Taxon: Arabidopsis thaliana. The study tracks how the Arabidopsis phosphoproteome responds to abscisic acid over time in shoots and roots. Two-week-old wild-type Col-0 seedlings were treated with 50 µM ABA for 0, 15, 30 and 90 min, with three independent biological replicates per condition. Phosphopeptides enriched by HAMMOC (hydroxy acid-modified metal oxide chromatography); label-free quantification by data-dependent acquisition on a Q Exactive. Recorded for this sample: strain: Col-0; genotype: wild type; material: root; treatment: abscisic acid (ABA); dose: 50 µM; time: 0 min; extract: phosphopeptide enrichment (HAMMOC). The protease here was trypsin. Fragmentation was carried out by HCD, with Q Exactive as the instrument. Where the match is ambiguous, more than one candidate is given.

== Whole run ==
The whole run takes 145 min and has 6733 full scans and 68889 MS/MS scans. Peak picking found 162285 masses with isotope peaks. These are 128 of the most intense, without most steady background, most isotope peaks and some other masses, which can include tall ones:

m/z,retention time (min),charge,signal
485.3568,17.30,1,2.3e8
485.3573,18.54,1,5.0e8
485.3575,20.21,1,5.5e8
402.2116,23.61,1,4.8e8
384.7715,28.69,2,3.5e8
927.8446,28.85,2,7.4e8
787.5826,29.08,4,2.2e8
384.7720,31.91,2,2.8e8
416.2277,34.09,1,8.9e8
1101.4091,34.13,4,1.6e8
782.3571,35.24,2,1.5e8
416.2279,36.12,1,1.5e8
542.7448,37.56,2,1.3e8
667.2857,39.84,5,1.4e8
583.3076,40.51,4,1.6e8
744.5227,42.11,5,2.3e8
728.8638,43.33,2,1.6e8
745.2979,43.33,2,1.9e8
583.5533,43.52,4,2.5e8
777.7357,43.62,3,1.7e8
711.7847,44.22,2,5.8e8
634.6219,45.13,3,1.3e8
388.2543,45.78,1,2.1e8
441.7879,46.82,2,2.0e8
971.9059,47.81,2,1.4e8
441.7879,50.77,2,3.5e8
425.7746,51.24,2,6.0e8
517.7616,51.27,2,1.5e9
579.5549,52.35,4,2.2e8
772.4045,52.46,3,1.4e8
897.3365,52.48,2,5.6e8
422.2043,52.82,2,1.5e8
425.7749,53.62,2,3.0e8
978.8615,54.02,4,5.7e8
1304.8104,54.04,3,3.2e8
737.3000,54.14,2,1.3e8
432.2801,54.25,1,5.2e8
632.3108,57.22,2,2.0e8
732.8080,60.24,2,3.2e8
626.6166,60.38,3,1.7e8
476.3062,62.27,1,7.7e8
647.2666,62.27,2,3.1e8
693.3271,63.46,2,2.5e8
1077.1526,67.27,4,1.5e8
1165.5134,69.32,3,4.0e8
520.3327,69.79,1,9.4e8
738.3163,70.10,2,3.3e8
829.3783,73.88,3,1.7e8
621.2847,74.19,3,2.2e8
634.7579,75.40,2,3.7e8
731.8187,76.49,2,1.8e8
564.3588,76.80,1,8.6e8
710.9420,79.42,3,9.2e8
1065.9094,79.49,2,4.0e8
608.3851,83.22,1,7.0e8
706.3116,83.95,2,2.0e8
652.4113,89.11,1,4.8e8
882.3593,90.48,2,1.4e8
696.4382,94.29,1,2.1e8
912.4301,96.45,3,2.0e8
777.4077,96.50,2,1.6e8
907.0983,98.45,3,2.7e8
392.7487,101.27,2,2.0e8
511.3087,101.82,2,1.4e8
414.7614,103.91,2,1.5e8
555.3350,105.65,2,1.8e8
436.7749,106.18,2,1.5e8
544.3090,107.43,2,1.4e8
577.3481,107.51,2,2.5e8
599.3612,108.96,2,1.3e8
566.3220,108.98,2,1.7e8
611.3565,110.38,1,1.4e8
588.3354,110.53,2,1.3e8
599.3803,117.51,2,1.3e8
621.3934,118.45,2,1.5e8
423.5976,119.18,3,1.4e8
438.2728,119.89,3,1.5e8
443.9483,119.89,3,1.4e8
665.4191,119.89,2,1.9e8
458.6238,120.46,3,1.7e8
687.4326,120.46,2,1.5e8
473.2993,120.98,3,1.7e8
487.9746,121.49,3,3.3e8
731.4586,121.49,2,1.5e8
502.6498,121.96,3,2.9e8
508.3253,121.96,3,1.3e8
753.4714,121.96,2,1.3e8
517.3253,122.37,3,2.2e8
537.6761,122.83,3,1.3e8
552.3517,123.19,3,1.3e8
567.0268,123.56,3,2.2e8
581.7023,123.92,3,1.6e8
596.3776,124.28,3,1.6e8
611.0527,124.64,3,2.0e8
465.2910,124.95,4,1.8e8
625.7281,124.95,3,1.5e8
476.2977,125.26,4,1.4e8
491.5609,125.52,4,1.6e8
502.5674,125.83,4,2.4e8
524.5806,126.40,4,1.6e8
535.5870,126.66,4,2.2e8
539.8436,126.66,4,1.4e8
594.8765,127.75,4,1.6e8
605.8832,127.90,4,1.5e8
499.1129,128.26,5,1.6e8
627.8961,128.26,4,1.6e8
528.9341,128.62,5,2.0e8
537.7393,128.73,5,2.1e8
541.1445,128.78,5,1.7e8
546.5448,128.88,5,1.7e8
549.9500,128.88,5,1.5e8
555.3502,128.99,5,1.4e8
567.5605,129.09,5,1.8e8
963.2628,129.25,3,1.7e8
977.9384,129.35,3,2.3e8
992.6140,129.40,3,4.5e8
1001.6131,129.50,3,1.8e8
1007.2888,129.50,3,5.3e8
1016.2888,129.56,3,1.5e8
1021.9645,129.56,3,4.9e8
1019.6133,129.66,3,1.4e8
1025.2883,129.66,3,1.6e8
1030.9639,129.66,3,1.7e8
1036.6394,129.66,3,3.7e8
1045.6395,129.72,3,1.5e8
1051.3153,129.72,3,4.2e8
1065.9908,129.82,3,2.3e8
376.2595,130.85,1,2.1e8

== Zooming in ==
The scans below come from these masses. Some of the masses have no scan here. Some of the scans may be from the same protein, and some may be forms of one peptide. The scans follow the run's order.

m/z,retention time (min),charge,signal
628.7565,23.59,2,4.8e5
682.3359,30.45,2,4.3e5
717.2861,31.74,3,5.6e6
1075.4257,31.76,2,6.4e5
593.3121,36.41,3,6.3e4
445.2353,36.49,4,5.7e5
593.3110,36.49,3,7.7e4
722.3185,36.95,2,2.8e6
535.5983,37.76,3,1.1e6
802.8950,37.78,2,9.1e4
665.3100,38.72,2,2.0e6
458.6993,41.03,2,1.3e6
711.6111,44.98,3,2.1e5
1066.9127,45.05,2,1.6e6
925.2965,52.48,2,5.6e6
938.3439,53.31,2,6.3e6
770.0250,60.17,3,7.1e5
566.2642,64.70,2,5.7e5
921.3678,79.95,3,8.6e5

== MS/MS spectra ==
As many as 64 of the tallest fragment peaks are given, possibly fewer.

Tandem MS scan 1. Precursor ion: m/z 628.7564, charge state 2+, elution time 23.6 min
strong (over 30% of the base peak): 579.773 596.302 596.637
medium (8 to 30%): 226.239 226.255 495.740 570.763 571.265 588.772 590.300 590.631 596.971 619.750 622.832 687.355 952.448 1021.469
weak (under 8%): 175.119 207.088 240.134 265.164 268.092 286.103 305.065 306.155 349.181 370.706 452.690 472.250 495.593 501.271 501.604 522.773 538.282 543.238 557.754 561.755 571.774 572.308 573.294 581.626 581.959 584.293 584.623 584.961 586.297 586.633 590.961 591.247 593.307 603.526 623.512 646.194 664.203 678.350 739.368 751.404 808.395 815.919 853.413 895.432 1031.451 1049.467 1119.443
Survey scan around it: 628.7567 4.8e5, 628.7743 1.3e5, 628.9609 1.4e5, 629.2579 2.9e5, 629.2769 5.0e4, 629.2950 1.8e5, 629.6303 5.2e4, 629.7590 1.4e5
Proposed peptides: no confident match

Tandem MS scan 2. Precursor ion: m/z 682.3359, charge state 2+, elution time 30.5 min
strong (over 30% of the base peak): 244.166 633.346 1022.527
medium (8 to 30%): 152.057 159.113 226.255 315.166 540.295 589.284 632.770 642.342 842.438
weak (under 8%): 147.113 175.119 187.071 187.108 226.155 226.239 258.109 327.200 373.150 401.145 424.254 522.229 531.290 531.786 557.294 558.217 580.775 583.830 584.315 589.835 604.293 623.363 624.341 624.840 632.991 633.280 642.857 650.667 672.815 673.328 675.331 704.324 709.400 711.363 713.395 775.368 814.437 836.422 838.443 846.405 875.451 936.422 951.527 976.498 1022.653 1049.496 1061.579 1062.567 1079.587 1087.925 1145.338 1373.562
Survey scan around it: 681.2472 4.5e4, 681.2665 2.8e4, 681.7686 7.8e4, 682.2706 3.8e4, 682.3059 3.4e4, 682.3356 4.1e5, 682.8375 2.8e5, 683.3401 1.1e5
Proposed peptides:
- SVQIEREPT[+79.9663]PK (confidence 99%)
Interpreted peaks:
ion	m/z
y1	147.113
a2	159.113
b2	187.108
y2-H2O	226.155
y2	244.166
b3	315.166
y3-H3PO4	327.200
y4-H3PO4	424.254
y4	522.229
y9-H3PO4++	540.295
b5	557.294
y9-NH3++	580.775
y9++	589.284
y10-H3PO4++	589.835
p-H3PO4++	633.346
p-H2O++	673.328
y6-H3PO4	709.400
b6	713.395
a7	814.437
y7-H3PO4	838.443
b7	842.438
y7	936.422
y8-H3PO4	951.527
b9-H3PO4	1022.527
y8	1049.496
y9-H3PO4	1079.587

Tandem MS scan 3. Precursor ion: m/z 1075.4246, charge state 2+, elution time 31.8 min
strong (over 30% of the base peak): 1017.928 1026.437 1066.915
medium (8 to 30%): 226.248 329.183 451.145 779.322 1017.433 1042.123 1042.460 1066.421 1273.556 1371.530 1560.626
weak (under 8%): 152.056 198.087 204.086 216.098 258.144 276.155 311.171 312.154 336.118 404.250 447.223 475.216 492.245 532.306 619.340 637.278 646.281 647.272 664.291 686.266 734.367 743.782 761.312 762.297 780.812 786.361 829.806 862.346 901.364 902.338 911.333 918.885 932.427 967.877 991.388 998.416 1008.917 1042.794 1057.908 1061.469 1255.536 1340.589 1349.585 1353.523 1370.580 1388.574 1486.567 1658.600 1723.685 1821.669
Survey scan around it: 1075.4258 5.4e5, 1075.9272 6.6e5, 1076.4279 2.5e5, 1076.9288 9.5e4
Proposed peptides:
- QSIYGDDPDEES[+79.9663]DSGAKEK (confidence 99%)
Interpreted peaks:
ion	m/z
b2-H2O	198.087
b2	216.098
y2-H2O	258.144
y2	276.155
b3-H2O	311.171
b3-NH3	312.154
b3	329.183
internal YGD	336.118
y3	404.250
internal YGDD	451.145
b4-NH3	475.216
b4	492.245
y5	532.306
y6	619.340
y12-H3PO4++	637.278
b6-H2O	646.281
b6-NH3	647.272
b6	664.291
y12++	686.266
y7	734.367
y13++	743.782
b7-H2O	761.312
b7-NH3	762.297
b7	779.322
y15-H3PO4++	780.812
y15++	829.806
y16-H3PO4++	862.346
y8	901.364
y16-H2O++	902.338
y16++	911.333
y17-H3PO4++	918.885
y9-H3PO4	932.427
y17++	967.877
b9	991.388
p-H3PO4++	1026.437
y10-H3PO4	1061.469
p-H2O++	1066.421
p-NH3++	1066.915
y12-H3PO4	1273.556
y12-H2O	1353.523
y12	1371.530
y13-H3PO4	1388.574
y13	1486.567
y15-H3PO4	1560.626
y15	1658.600
y16-H3PO4	1723.685
y16	1821.669

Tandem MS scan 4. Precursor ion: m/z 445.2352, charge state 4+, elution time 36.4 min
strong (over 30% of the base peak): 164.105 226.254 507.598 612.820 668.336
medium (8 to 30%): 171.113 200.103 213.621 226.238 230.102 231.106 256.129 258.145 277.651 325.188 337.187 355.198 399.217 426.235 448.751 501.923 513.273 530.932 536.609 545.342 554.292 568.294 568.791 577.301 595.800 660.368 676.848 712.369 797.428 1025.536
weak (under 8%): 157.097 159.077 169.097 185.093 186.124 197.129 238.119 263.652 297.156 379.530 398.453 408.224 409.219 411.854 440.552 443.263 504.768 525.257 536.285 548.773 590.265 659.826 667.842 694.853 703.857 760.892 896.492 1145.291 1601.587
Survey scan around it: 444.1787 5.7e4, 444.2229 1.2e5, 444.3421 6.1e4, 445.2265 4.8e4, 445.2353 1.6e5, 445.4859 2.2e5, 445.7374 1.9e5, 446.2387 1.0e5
Proposed peptides:
- VASPAQAQEVHDELRK (confidence 99%)
Interpreted peaks:
ion	m/z
internal SP-CO	157.097
internal AS	159.077
internal PA	169.097
b2	171.113
internal SP	185.093
internal AQ	200.103
internal ASP-H2O	238.119
internal ASP	256.129
b3	258.145
internal PAQ	297.156
b4-H2O	337.187
b4	355.198
y6++	399.217
b5-H2O	408.224
b5	426.235
y7++	448.751
y13+++	507.598
y8++	513.273
b6-H2O	536.285
y14+++	536.609
y4	545.342
b6	554.292
y9-H2O++	568.294
y9-NH3++	568.791
y9++	577.301
y10++	612.820
y5	660.368
y11-H2O++	667.842
y11-NH3++	668.336
y11++	676.848
y12-NH3++	703.857
y12++	712.369
y13++	760.892
y6	797.428
y7	896.492
y8	1025.536

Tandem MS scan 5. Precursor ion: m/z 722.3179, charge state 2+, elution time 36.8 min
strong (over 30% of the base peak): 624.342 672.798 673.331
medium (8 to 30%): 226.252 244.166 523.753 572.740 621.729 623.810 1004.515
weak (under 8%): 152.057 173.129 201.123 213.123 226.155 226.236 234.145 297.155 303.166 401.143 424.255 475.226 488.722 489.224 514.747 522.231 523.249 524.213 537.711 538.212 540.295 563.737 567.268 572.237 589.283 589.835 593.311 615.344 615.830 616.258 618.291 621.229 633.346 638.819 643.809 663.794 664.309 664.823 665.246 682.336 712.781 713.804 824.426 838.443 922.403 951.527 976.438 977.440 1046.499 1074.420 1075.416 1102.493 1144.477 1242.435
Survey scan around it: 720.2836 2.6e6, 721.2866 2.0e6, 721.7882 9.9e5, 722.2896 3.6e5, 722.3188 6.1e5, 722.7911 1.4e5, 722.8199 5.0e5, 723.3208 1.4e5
Relative to scan 2, the neutral mass is about 79.96 Da heavier. Shared peaks include scan 2's y2, y4 and y9++. Moved by the same mass: scan 2's b7 to 922.403.
Proposed peptides:
- S[+79.9663]VQIEREPT[+79.9663]PK (confidence 98%)
Interpreted peaks:
ion	m/z
y2-H2O	226.155
y2	244.166
b3-H3PO4	297.155
y4-H3PO4	424.255
y4	522.231
y9-H3PO4++	540.295
y9++	589.283
y10-H3PO4++	589.835
y10++	638.819
p-H3PO4++	673.331
p-NH3++	713.804
b7-H3PO4	824.426
y7-H3PO4	838.443
b7	922.403
y8-H3PO4	951.527
b9-H3PO4	1102.493

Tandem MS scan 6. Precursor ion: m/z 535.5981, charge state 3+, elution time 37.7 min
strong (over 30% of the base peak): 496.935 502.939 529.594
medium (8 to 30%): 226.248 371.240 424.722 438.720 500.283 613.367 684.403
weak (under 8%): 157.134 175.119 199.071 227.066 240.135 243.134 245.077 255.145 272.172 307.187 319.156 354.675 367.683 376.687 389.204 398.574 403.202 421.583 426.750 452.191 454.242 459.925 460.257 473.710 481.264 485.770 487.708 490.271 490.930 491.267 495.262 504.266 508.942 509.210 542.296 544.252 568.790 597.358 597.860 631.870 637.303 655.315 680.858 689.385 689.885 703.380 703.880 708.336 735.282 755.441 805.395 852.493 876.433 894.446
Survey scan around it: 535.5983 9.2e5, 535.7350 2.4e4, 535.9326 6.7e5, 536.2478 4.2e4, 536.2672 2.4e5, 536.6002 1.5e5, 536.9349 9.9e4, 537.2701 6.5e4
Proposed peptides:
- EDS[+79.9663]GRKPAAIEVPR (confidence 99%)
Interpreted peaks:
ion	m/z
y1	175.119
b2-H2O	227.066
internal PAA	240.135
internal IE	243.134
b2	245.077
y2-NH3	255.145
y2	272.172
y5++	307.187
y3	371.240
b7-H3PO4++	376.687
y11+++	398.574
y8++	426.750
b8-H2O++	452.191
y12+++	454.242
b9-H2O++	487.708
y4	500.283
p-H3PO4+++	502.939
b10-H3PO4++	504.266
p-H2O+++	529.594
b10-H2O++	544.252
b11-H3PO4++	568.790
y11++	597.358
y11++ 13C	597.860
y5	613.367
y12-H3PO4++	631.870
b6-H3PO4	655.315
y12++	680.858
y6	684.403
y13-H3PO4++	689.385
y13-H3PO4++ 13C	689.885
b6-H2O	735.282
y7	755.441
y8	852.493
b9-H3PO4	894.446

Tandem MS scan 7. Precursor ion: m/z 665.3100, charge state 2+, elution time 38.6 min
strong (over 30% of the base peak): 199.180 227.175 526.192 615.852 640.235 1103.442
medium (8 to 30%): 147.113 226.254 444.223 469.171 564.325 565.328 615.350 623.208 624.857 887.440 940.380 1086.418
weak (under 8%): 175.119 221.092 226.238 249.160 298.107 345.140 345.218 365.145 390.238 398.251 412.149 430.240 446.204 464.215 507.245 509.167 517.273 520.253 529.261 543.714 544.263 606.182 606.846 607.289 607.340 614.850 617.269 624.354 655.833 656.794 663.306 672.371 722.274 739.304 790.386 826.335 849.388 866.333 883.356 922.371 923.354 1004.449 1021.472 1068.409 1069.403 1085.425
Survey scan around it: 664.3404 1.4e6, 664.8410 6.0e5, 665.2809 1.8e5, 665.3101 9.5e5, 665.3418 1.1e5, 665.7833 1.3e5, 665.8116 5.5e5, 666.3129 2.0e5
Proposed peptides:
- IIYGGSVNGGNC[+47.9847]K (confidence 90%)
Interpreted peaks:
ion	m/z
y1	147.113
a2	199.180
internal YG	221.092
b2	227.175
y2	298.107
internal YGGS	365.145
b3	390.238
y3	412.149
y4	469.171
y5-NH3	509.167
y5	526.192
y11-NH3++	543.714
y6-NH3	623.208
y6	640.235
p-NH3++	656.794
b7-H2O	672.371
y7-NH3	722.274
y7	739.304
y8	826.335
y9-NH3	866.333
y9	883.356
y10-H2O	922.371
y10-NH3	923.354
y10	940.380
y11-H2O	1085.425
y11-NH3	1086.418
y11	1103.442

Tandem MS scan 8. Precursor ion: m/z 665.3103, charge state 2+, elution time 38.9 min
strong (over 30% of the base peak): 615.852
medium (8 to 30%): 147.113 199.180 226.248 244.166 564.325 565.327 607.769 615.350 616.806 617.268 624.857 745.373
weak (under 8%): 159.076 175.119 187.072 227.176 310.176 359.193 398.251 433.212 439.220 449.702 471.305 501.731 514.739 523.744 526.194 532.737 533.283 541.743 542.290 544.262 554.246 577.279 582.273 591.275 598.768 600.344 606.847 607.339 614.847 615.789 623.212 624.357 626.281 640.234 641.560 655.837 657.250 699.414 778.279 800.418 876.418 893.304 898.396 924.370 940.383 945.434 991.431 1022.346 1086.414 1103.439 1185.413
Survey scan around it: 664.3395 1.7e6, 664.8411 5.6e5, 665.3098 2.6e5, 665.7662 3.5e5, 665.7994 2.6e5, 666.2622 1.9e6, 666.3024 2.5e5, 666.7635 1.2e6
Proposed peptides:
- IIYGGSVNGGNC[+47.9847]K (confidence 35%)
Interpreted peaks:
ion	m/z
y1	147.113
a2	199.180
b2	227.176
y5	526.194
y6-NH3	623.212
y6	640.234
y10	940.383
y11-NH3	1086.414
y11	1103.439

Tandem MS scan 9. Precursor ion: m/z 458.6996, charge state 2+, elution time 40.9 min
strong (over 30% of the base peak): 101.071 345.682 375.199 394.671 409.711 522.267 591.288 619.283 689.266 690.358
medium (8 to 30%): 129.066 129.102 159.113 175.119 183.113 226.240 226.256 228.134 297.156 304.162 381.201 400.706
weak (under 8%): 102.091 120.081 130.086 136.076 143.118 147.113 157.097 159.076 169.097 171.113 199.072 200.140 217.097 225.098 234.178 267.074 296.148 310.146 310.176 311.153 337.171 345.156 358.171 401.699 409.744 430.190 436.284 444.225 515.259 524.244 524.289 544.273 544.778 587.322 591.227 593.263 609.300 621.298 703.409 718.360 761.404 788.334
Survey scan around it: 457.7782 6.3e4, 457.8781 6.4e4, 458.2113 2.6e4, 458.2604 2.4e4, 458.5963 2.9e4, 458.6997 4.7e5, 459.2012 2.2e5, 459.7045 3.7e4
Proposed peptides:
- GAVS[+79.9663]FAER (confidence 99%)
Interpreted peaks:
ion	m/z
a2	101.071
imm. F	120.081
b2	129.066
internal AV-CO	143.118
internal AV	171.113
y1	175.119
a3	200.140
b3	228.134
internal VS[+79.9663]	267.074
y5-H3PO4++	296.148
b4-H3PO4	297.156
y2	304.162
y6-H3PO4++	345.682
y3-NH3	358.171
y3	375.199
y7-H3PO4++	381.201
y6++	394.671
p-H3PO4++	409.711
y7++	430.190
b5-H3PO4	444.225
b6-H3PO4	515.259
y4	522.267
y5-H3PO4	591.288
y5	689.266
y6-H3PO4	690.358
y6	788.334

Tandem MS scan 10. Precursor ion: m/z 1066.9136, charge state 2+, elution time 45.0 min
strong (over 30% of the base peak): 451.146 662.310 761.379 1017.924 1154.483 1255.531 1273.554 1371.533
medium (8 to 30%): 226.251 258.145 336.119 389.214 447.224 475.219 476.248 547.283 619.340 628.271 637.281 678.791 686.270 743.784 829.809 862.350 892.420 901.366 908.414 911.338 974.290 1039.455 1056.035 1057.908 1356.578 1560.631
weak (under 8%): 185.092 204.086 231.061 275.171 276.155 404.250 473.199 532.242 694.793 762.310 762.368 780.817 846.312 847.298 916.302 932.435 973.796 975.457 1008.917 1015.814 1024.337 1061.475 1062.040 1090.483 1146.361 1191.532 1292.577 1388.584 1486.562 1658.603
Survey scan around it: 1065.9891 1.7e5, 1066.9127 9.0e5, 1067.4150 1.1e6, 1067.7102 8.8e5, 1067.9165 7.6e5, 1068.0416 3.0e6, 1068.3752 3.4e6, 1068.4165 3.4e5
Against scan 3, this peptide measures about 17.02 Da lighter. Recurring here: scan 3's y8, y12, y12++, y13, y13++, y15, y15++ and y16++. Shifted by that mass: that scan's b4 to 475.219.
Proposed peptides:
- [-17.0265]-QSIYGDDPDEES[+79.9663]DSGAKEK (confidence 98%)
Interpreted peaks:
ion	m/z
internal DD	231.061
y2-H2O	258.145
y2	276.155
internal YGD	336.119
y3	404.250
a4	447.224
internal YGDD	451.146
b4	475.219
b5	532.242
y6	619.340
y12-H3PO4++	637.281
y12++	686.270
y13-H3PO4++	694.793
y13++	743.784
y15-H3PO4++	780.817
y15++	829.809
y16-H3PO4++	862.350
y8	901.366
y16++	911.338
y9-H3PO4	932.435
p-H3PO4++	1017.924
p-H2O++	1057.908
y10-H3PO4	1061.475
y12-H3PO4	1273.554
y12	1371.533
y13-H3PO4	1388.584
y13	1486.562
y15-H3PO4	1560.631
y15	1658.603

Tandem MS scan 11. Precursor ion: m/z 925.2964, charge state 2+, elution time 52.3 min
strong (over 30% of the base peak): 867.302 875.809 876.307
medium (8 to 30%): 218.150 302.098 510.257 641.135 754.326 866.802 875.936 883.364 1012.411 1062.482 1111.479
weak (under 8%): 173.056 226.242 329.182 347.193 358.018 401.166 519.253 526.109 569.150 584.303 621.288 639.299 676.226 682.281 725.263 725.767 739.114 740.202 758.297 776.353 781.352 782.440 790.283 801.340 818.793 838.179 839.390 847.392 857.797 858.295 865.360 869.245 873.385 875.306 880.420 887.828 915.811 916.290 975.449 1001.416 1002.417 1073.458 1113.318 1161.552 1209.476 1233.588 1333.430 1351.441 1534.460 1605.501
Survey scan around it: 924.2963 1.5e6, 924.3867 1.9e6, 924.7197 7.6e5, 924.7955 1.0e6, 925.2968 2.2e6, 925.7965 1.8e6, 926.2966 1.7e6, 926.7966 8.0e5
Proposed peptides: no confident match

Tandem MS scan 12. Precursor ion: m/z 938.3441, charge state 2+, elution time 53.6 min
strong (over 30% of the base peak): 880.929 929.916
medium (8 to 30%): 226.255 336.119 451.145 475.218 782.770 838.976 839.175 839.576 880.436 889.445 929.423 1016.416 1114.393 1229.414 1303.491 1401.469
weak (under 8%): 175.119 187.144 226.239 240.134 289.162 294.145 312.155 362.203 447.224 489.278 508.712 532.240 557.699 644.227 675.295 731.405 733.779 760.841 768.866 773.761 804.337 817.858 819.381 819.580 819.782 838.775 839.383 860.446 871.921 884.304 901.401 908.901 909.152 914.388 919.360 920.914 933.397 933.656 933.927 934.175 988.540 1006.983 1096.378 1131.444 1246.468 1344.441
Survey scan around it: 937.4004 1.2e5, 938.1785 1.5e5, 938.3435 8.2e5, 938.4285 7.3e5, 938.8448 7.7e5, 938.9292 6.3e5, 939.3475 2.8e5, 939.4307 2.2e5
Against scan 10, this peptide measures about 257.14 Da lighter. Shared peaks include that scan's b4 and b5. Moved by the same mass, divided by the ion's charge: that scan's y6 to 362.203 (y4 here), y8 to 644.227 (y6 here), y12 to 1114.393 (y10 here), y12++ to 557.699 (y10++ here), y13 to 1229.414 (y11 here).
Proposed peptides:
- [-17.0265]-QSIYGDDPDEES[+79.9663]DSGAK (confidence 95%)
Interpreted peaks:
ion	m/z
b3-H2O	294.145
b3	312.155
internal YGD	336.119
y4	362.203
a4	447.224
internal YGDD	451.145
b4	475.218
y10-H3PO4++	508.712
b5	532.240
y10++	557.699
y6	644.227
y7-H3PO4	675.295
y14-H3PO4++	733.779
y14-H2O++	773.761
y14++	782.770
y8-H3PO4	804.337
y8-H2O	884.304
y9-H3PO4	919.360
y10-H3PO4	1016.416
y10-H2O	1096.378
y10	1114.393
y11-H3PO4	1131.444
y11	1229.414
y12-H3PO4	1246.468
y13-H3PO4	1303.491
y12	1344.441
y13	1401.469

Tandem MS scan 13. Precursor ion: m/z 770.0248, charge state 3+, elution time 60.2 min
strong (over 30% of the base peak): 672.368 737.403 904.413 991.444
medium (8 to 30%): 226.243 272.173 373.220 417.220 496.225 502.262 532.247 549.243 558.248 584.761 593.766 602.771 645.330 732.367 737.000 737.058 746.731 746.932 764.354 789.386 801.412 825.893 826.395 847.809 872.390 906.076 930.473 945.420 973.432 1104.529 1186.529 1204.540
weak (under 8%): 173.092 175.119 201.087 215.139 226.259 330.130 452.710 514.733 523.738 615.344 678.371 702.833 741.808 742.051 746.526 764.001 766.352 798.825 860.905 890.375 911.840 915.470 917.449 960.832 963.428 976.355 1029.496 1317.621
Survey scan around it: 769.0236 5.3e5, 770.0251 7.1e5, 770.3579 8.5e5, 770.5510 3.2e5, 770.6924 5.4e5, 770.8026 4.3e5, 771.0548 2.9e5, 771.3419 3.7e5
Proposed peptides: no peptide assigned

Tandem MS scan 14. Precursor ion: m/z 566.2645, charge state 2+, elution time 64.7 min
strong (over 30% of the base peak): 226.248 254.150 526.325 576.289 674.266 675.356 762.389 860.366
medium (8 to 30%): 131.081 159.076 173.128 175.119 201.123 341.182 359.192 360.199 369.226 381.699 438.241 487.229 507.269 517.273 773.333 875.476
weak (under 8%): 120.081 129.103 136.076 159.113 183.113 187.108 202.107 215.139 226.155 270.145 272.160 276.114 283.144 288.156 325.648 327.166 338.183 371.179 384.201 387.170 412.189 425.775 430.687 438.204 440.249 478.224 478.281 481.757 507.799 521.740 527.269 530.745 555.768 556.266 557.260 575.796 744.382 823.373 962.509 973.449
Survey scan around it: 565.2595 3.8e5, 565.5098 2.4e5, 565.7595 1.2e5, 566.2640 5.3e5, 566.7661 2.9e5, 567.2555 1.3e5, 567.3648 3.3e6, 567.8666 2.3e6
Proposed peptides:
- ASLSVS[+79.9663]FGQR (confidence 99%)
Interpreted peaks:
ion	m/z
imm. F	120.081
a2	131.081
b2	159.076
internal SV-CO	159.113
internal SL-CO	173.128
y1	175.119
internal SL-H2O	183.113
internal SV	187.108
internal SL	201.123
b3-H2O	254.150
internal SLS-H2O	270.145
b3	272.160
internal SLS	288.156
y6-H3PO4++	338.183
b4-H2O	341.182
b4	359.192
y3	360.199
y7-H3PO4++	381.699
y6++	387.170
y7++	430.687
y8-H3PO4++	438.241
b5-H2O	440.249
y8-H2O++	478.224
y9-H3PO4++	481.757
y8++	487.229
y4	507.269
p-H3PO4++	517.273
y9-H2O++	521.740
y9++	530.745
p-H2O++	557.260
y5-H3PO4	576.289
y5	674.266
y6-H3PO4	675.356
y7-H3PO4	762.389
y6	773.333
y7	860.366
y8-H3PO4	875.476
y9-H3PO4	962.509
y8	973.449

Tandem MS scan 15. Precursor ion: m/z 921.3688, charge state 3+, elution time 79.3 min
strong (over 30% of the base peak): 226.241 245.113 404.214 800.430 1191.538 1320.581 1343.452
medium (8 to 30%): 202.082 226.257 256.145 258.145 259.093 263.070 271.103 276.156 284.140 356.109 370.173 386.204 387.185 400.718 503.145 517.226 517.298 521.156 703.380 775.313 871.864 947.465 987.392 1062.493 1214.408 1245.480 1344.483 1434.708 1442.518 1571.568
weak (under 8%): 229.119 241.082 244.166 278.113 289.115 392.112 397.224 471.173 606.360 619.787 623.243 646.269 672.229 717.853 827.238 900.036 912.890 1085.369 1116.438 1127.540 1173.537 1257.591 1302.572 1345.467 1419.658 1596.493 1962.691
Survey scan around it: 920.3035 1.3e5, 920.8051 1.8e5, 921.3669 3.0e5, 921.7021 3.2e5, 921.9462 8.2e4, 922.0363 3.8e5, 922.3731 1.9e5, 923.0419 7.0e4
Proposed peptides:
- NSSVEEET[+79.9663]EEEVEEDM[+15.9949]PWIQEK (confidence 99%)
Interpreted peaks:
ion	m/z
b2	202.082
internal VE	229.119
internal EE-H2O	241.082
internal PW-CO	256.145
y2-H2O	258.145
internal EE	259.093
internal DM[+15.9949]	263.070
b3-H2O	271.103
y2	276.156
internal PW	284.140
b3	289.115
b4-H2O	370.173
y3-H2O	386.204
y3-NH3	387.185
internal EDM[+15.9949]	392.112
internal PWI	397.224
y6++	400.718
y3	404.214
b5	517.226
y4	517.298
internal EEDM[+15.9949]	521.156
b6	646.269
y5	703.380
b7	775.313
y6	800.430
p-CH4SO+++	900.036
y7	947.465
b9-H3PO4	987.392
y8	1062.493
b9	1085.369
b10-H3PO4	1116.438
y9-CH4SO	1127.540
y9	1191.538
b10	1214.408
b11-H3PO4	1245.480
y10-H2O	1302.572
y10	1320.581
b11	1343.452
y11	1419.658
b12	1442.518
b13	1571.568

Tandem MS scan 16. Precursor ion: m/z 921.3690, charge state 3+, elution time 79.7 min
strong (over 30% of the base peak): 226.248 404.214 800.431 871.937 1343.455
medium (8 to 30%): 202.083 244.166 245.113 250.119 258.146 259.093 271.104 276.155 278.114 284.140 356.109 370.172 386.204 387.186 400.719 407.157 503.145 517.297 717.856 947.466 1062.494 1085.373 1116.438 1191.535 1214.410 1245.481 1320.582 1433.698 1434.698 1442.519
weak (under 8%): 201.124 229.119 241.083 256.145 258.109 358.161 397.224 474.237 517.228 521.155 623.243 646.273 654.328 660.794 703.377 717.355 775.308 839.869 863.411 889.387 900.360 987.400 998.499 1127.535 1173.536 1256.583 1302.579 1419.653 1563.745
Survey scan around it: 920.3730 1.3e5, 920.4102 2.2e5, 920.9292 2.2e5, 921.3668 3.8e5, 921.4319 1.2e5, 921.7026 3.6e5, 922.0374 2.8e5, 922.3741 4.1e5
The same precursor as scan 15 and at about the same time. The peaks in common include that scan's y5, y6, y6++, y7, y8, y9, y10 and y11.
Proposed peptides:
- NSSVEEET[+79.9663]EEEVEEDM[+15.9949]PWIQEK (confidence 98%)
Interpreted peaks:
ion	m/z
internal VE-CO	201.124
b2	202.083
internal VE	229.119
internal EE-H2O	241.083
internal PW-CO	256.145
internal QE	258.109
y2-H2O	258.146
internal EE	259.093
b3-H2O	271.104
y2	276.155
internal PW	284.140
internal VEE	358.161
b4-H2O	370.172
y3-H2O	386.204
y3-NH3	387.186
internal PWI	397.224
y6++	400.719
y3	404.214
y7++	474.237
b5	517.228
y4	517.297
internal EEDM[+15.9949]	521.155
b6	646.273
internal PWIQE	654.328
y10++	660.794
y5	703.377
b7	775.308
y6	800.431
y7	947.466
b9-H3PO4	987.400
y8-CH4SO	998.499
y8	1062.494
b9	1085.373
b10-H3PO4	1116.438
y9-CH4SO	1127.535
y9-H2O	1173.536
y9	1191.535
b10	1214.410
b11-H3PO4	1245.481
y10-CH4SO	1256.583
y10-H2O	1302.579
y10	1320.582
b11	1343.455
y11	1419.653
b12	1442.519

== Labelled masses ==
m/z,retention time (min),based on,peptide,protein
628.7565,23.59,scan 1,unassigned,-
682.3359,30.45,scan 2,SVQIEREPT[+79.9663]PK,SRL1
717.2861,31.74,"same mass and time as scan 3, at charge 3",QSIYGDDPDEES[+79.9663]DSGAKEK,KU70
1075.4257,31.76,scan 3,QSIYGDDPDEES[+79.9663]DSGAKEK,KU70
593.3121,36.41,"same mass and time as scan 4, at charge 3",VASPAQAQEVHDELRK,CTIMC
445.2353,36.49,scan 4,VASPAQAQEVHDELRK,CTIMC
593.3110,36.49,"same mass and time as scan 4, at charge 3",VASPAQAQEVHDELRK,CTIMC
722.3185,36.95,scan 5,S[+79.9663]VQIEREPT[+79.9663]PK,SRL1
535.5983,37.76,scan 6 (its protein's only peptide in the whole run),EDS[+79.9663]GRKPAAIEVPR,ATL2 (rests on one peptide)
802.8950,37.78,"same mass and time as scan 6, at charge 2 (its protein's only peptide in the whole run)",EDS[+79.9663]GRKPAAIEVPR,ATL2 (rests on one peptide)
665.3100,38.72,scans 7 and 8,IIYGGSVNGGNC[+47.9847]K,CTIMC
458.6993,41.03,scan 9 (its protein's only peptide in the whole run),GAVS[+79.9663]FAER,PIP5K9 (rests on one peptide)
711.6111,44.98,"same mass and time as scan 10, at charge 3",[-17.0265]-QSIYGDDPDEES[+79.9663]DSGAKEK,KU70
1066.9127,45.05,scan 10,[-17.0265]-QSIYGDDPDEES[+79.9663]DSGAKEK,KU70
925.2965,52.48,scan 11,unassigned,-
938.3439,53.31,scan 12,[-17.0265]-QSIYGDDPDEES[+79.9663]DSGAK,KU70
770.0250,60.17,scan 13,unassigned,-
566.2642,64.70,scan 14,ASLSVS[+79.9663]FGQR,SRL1
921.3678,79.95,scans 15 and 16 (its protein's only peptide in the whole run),NSSVEEET[+79.9663]EEEVEEDM[+15.9949]PWIQEK,G-patch domain-containing protein (Q9FNN4) (rests on one peptide)

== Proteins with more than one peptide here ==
- Scans 2, 5 and 14: 2 peptides of Pre-mRNA splicing factor SR-like 1 (SRL1, Q8RWB1). These scans cover residues 202-211 and 327-337 of its 393 residues.
- Scans 3, 10 and 12: 2 peptides of ATP-dependent DNA helicase 2 subunit KU70 (KU70, Q9FQ08). These scans cover residues 542-560 of its 621 residues.
- Scans 4 and 7: 2 peptides of Triosephosphate isomerase, cytosolic (CTIMC, P48491). These scans cover residues 176-191 and 207-219 of its 254 residues. Scan 8 may belong here too.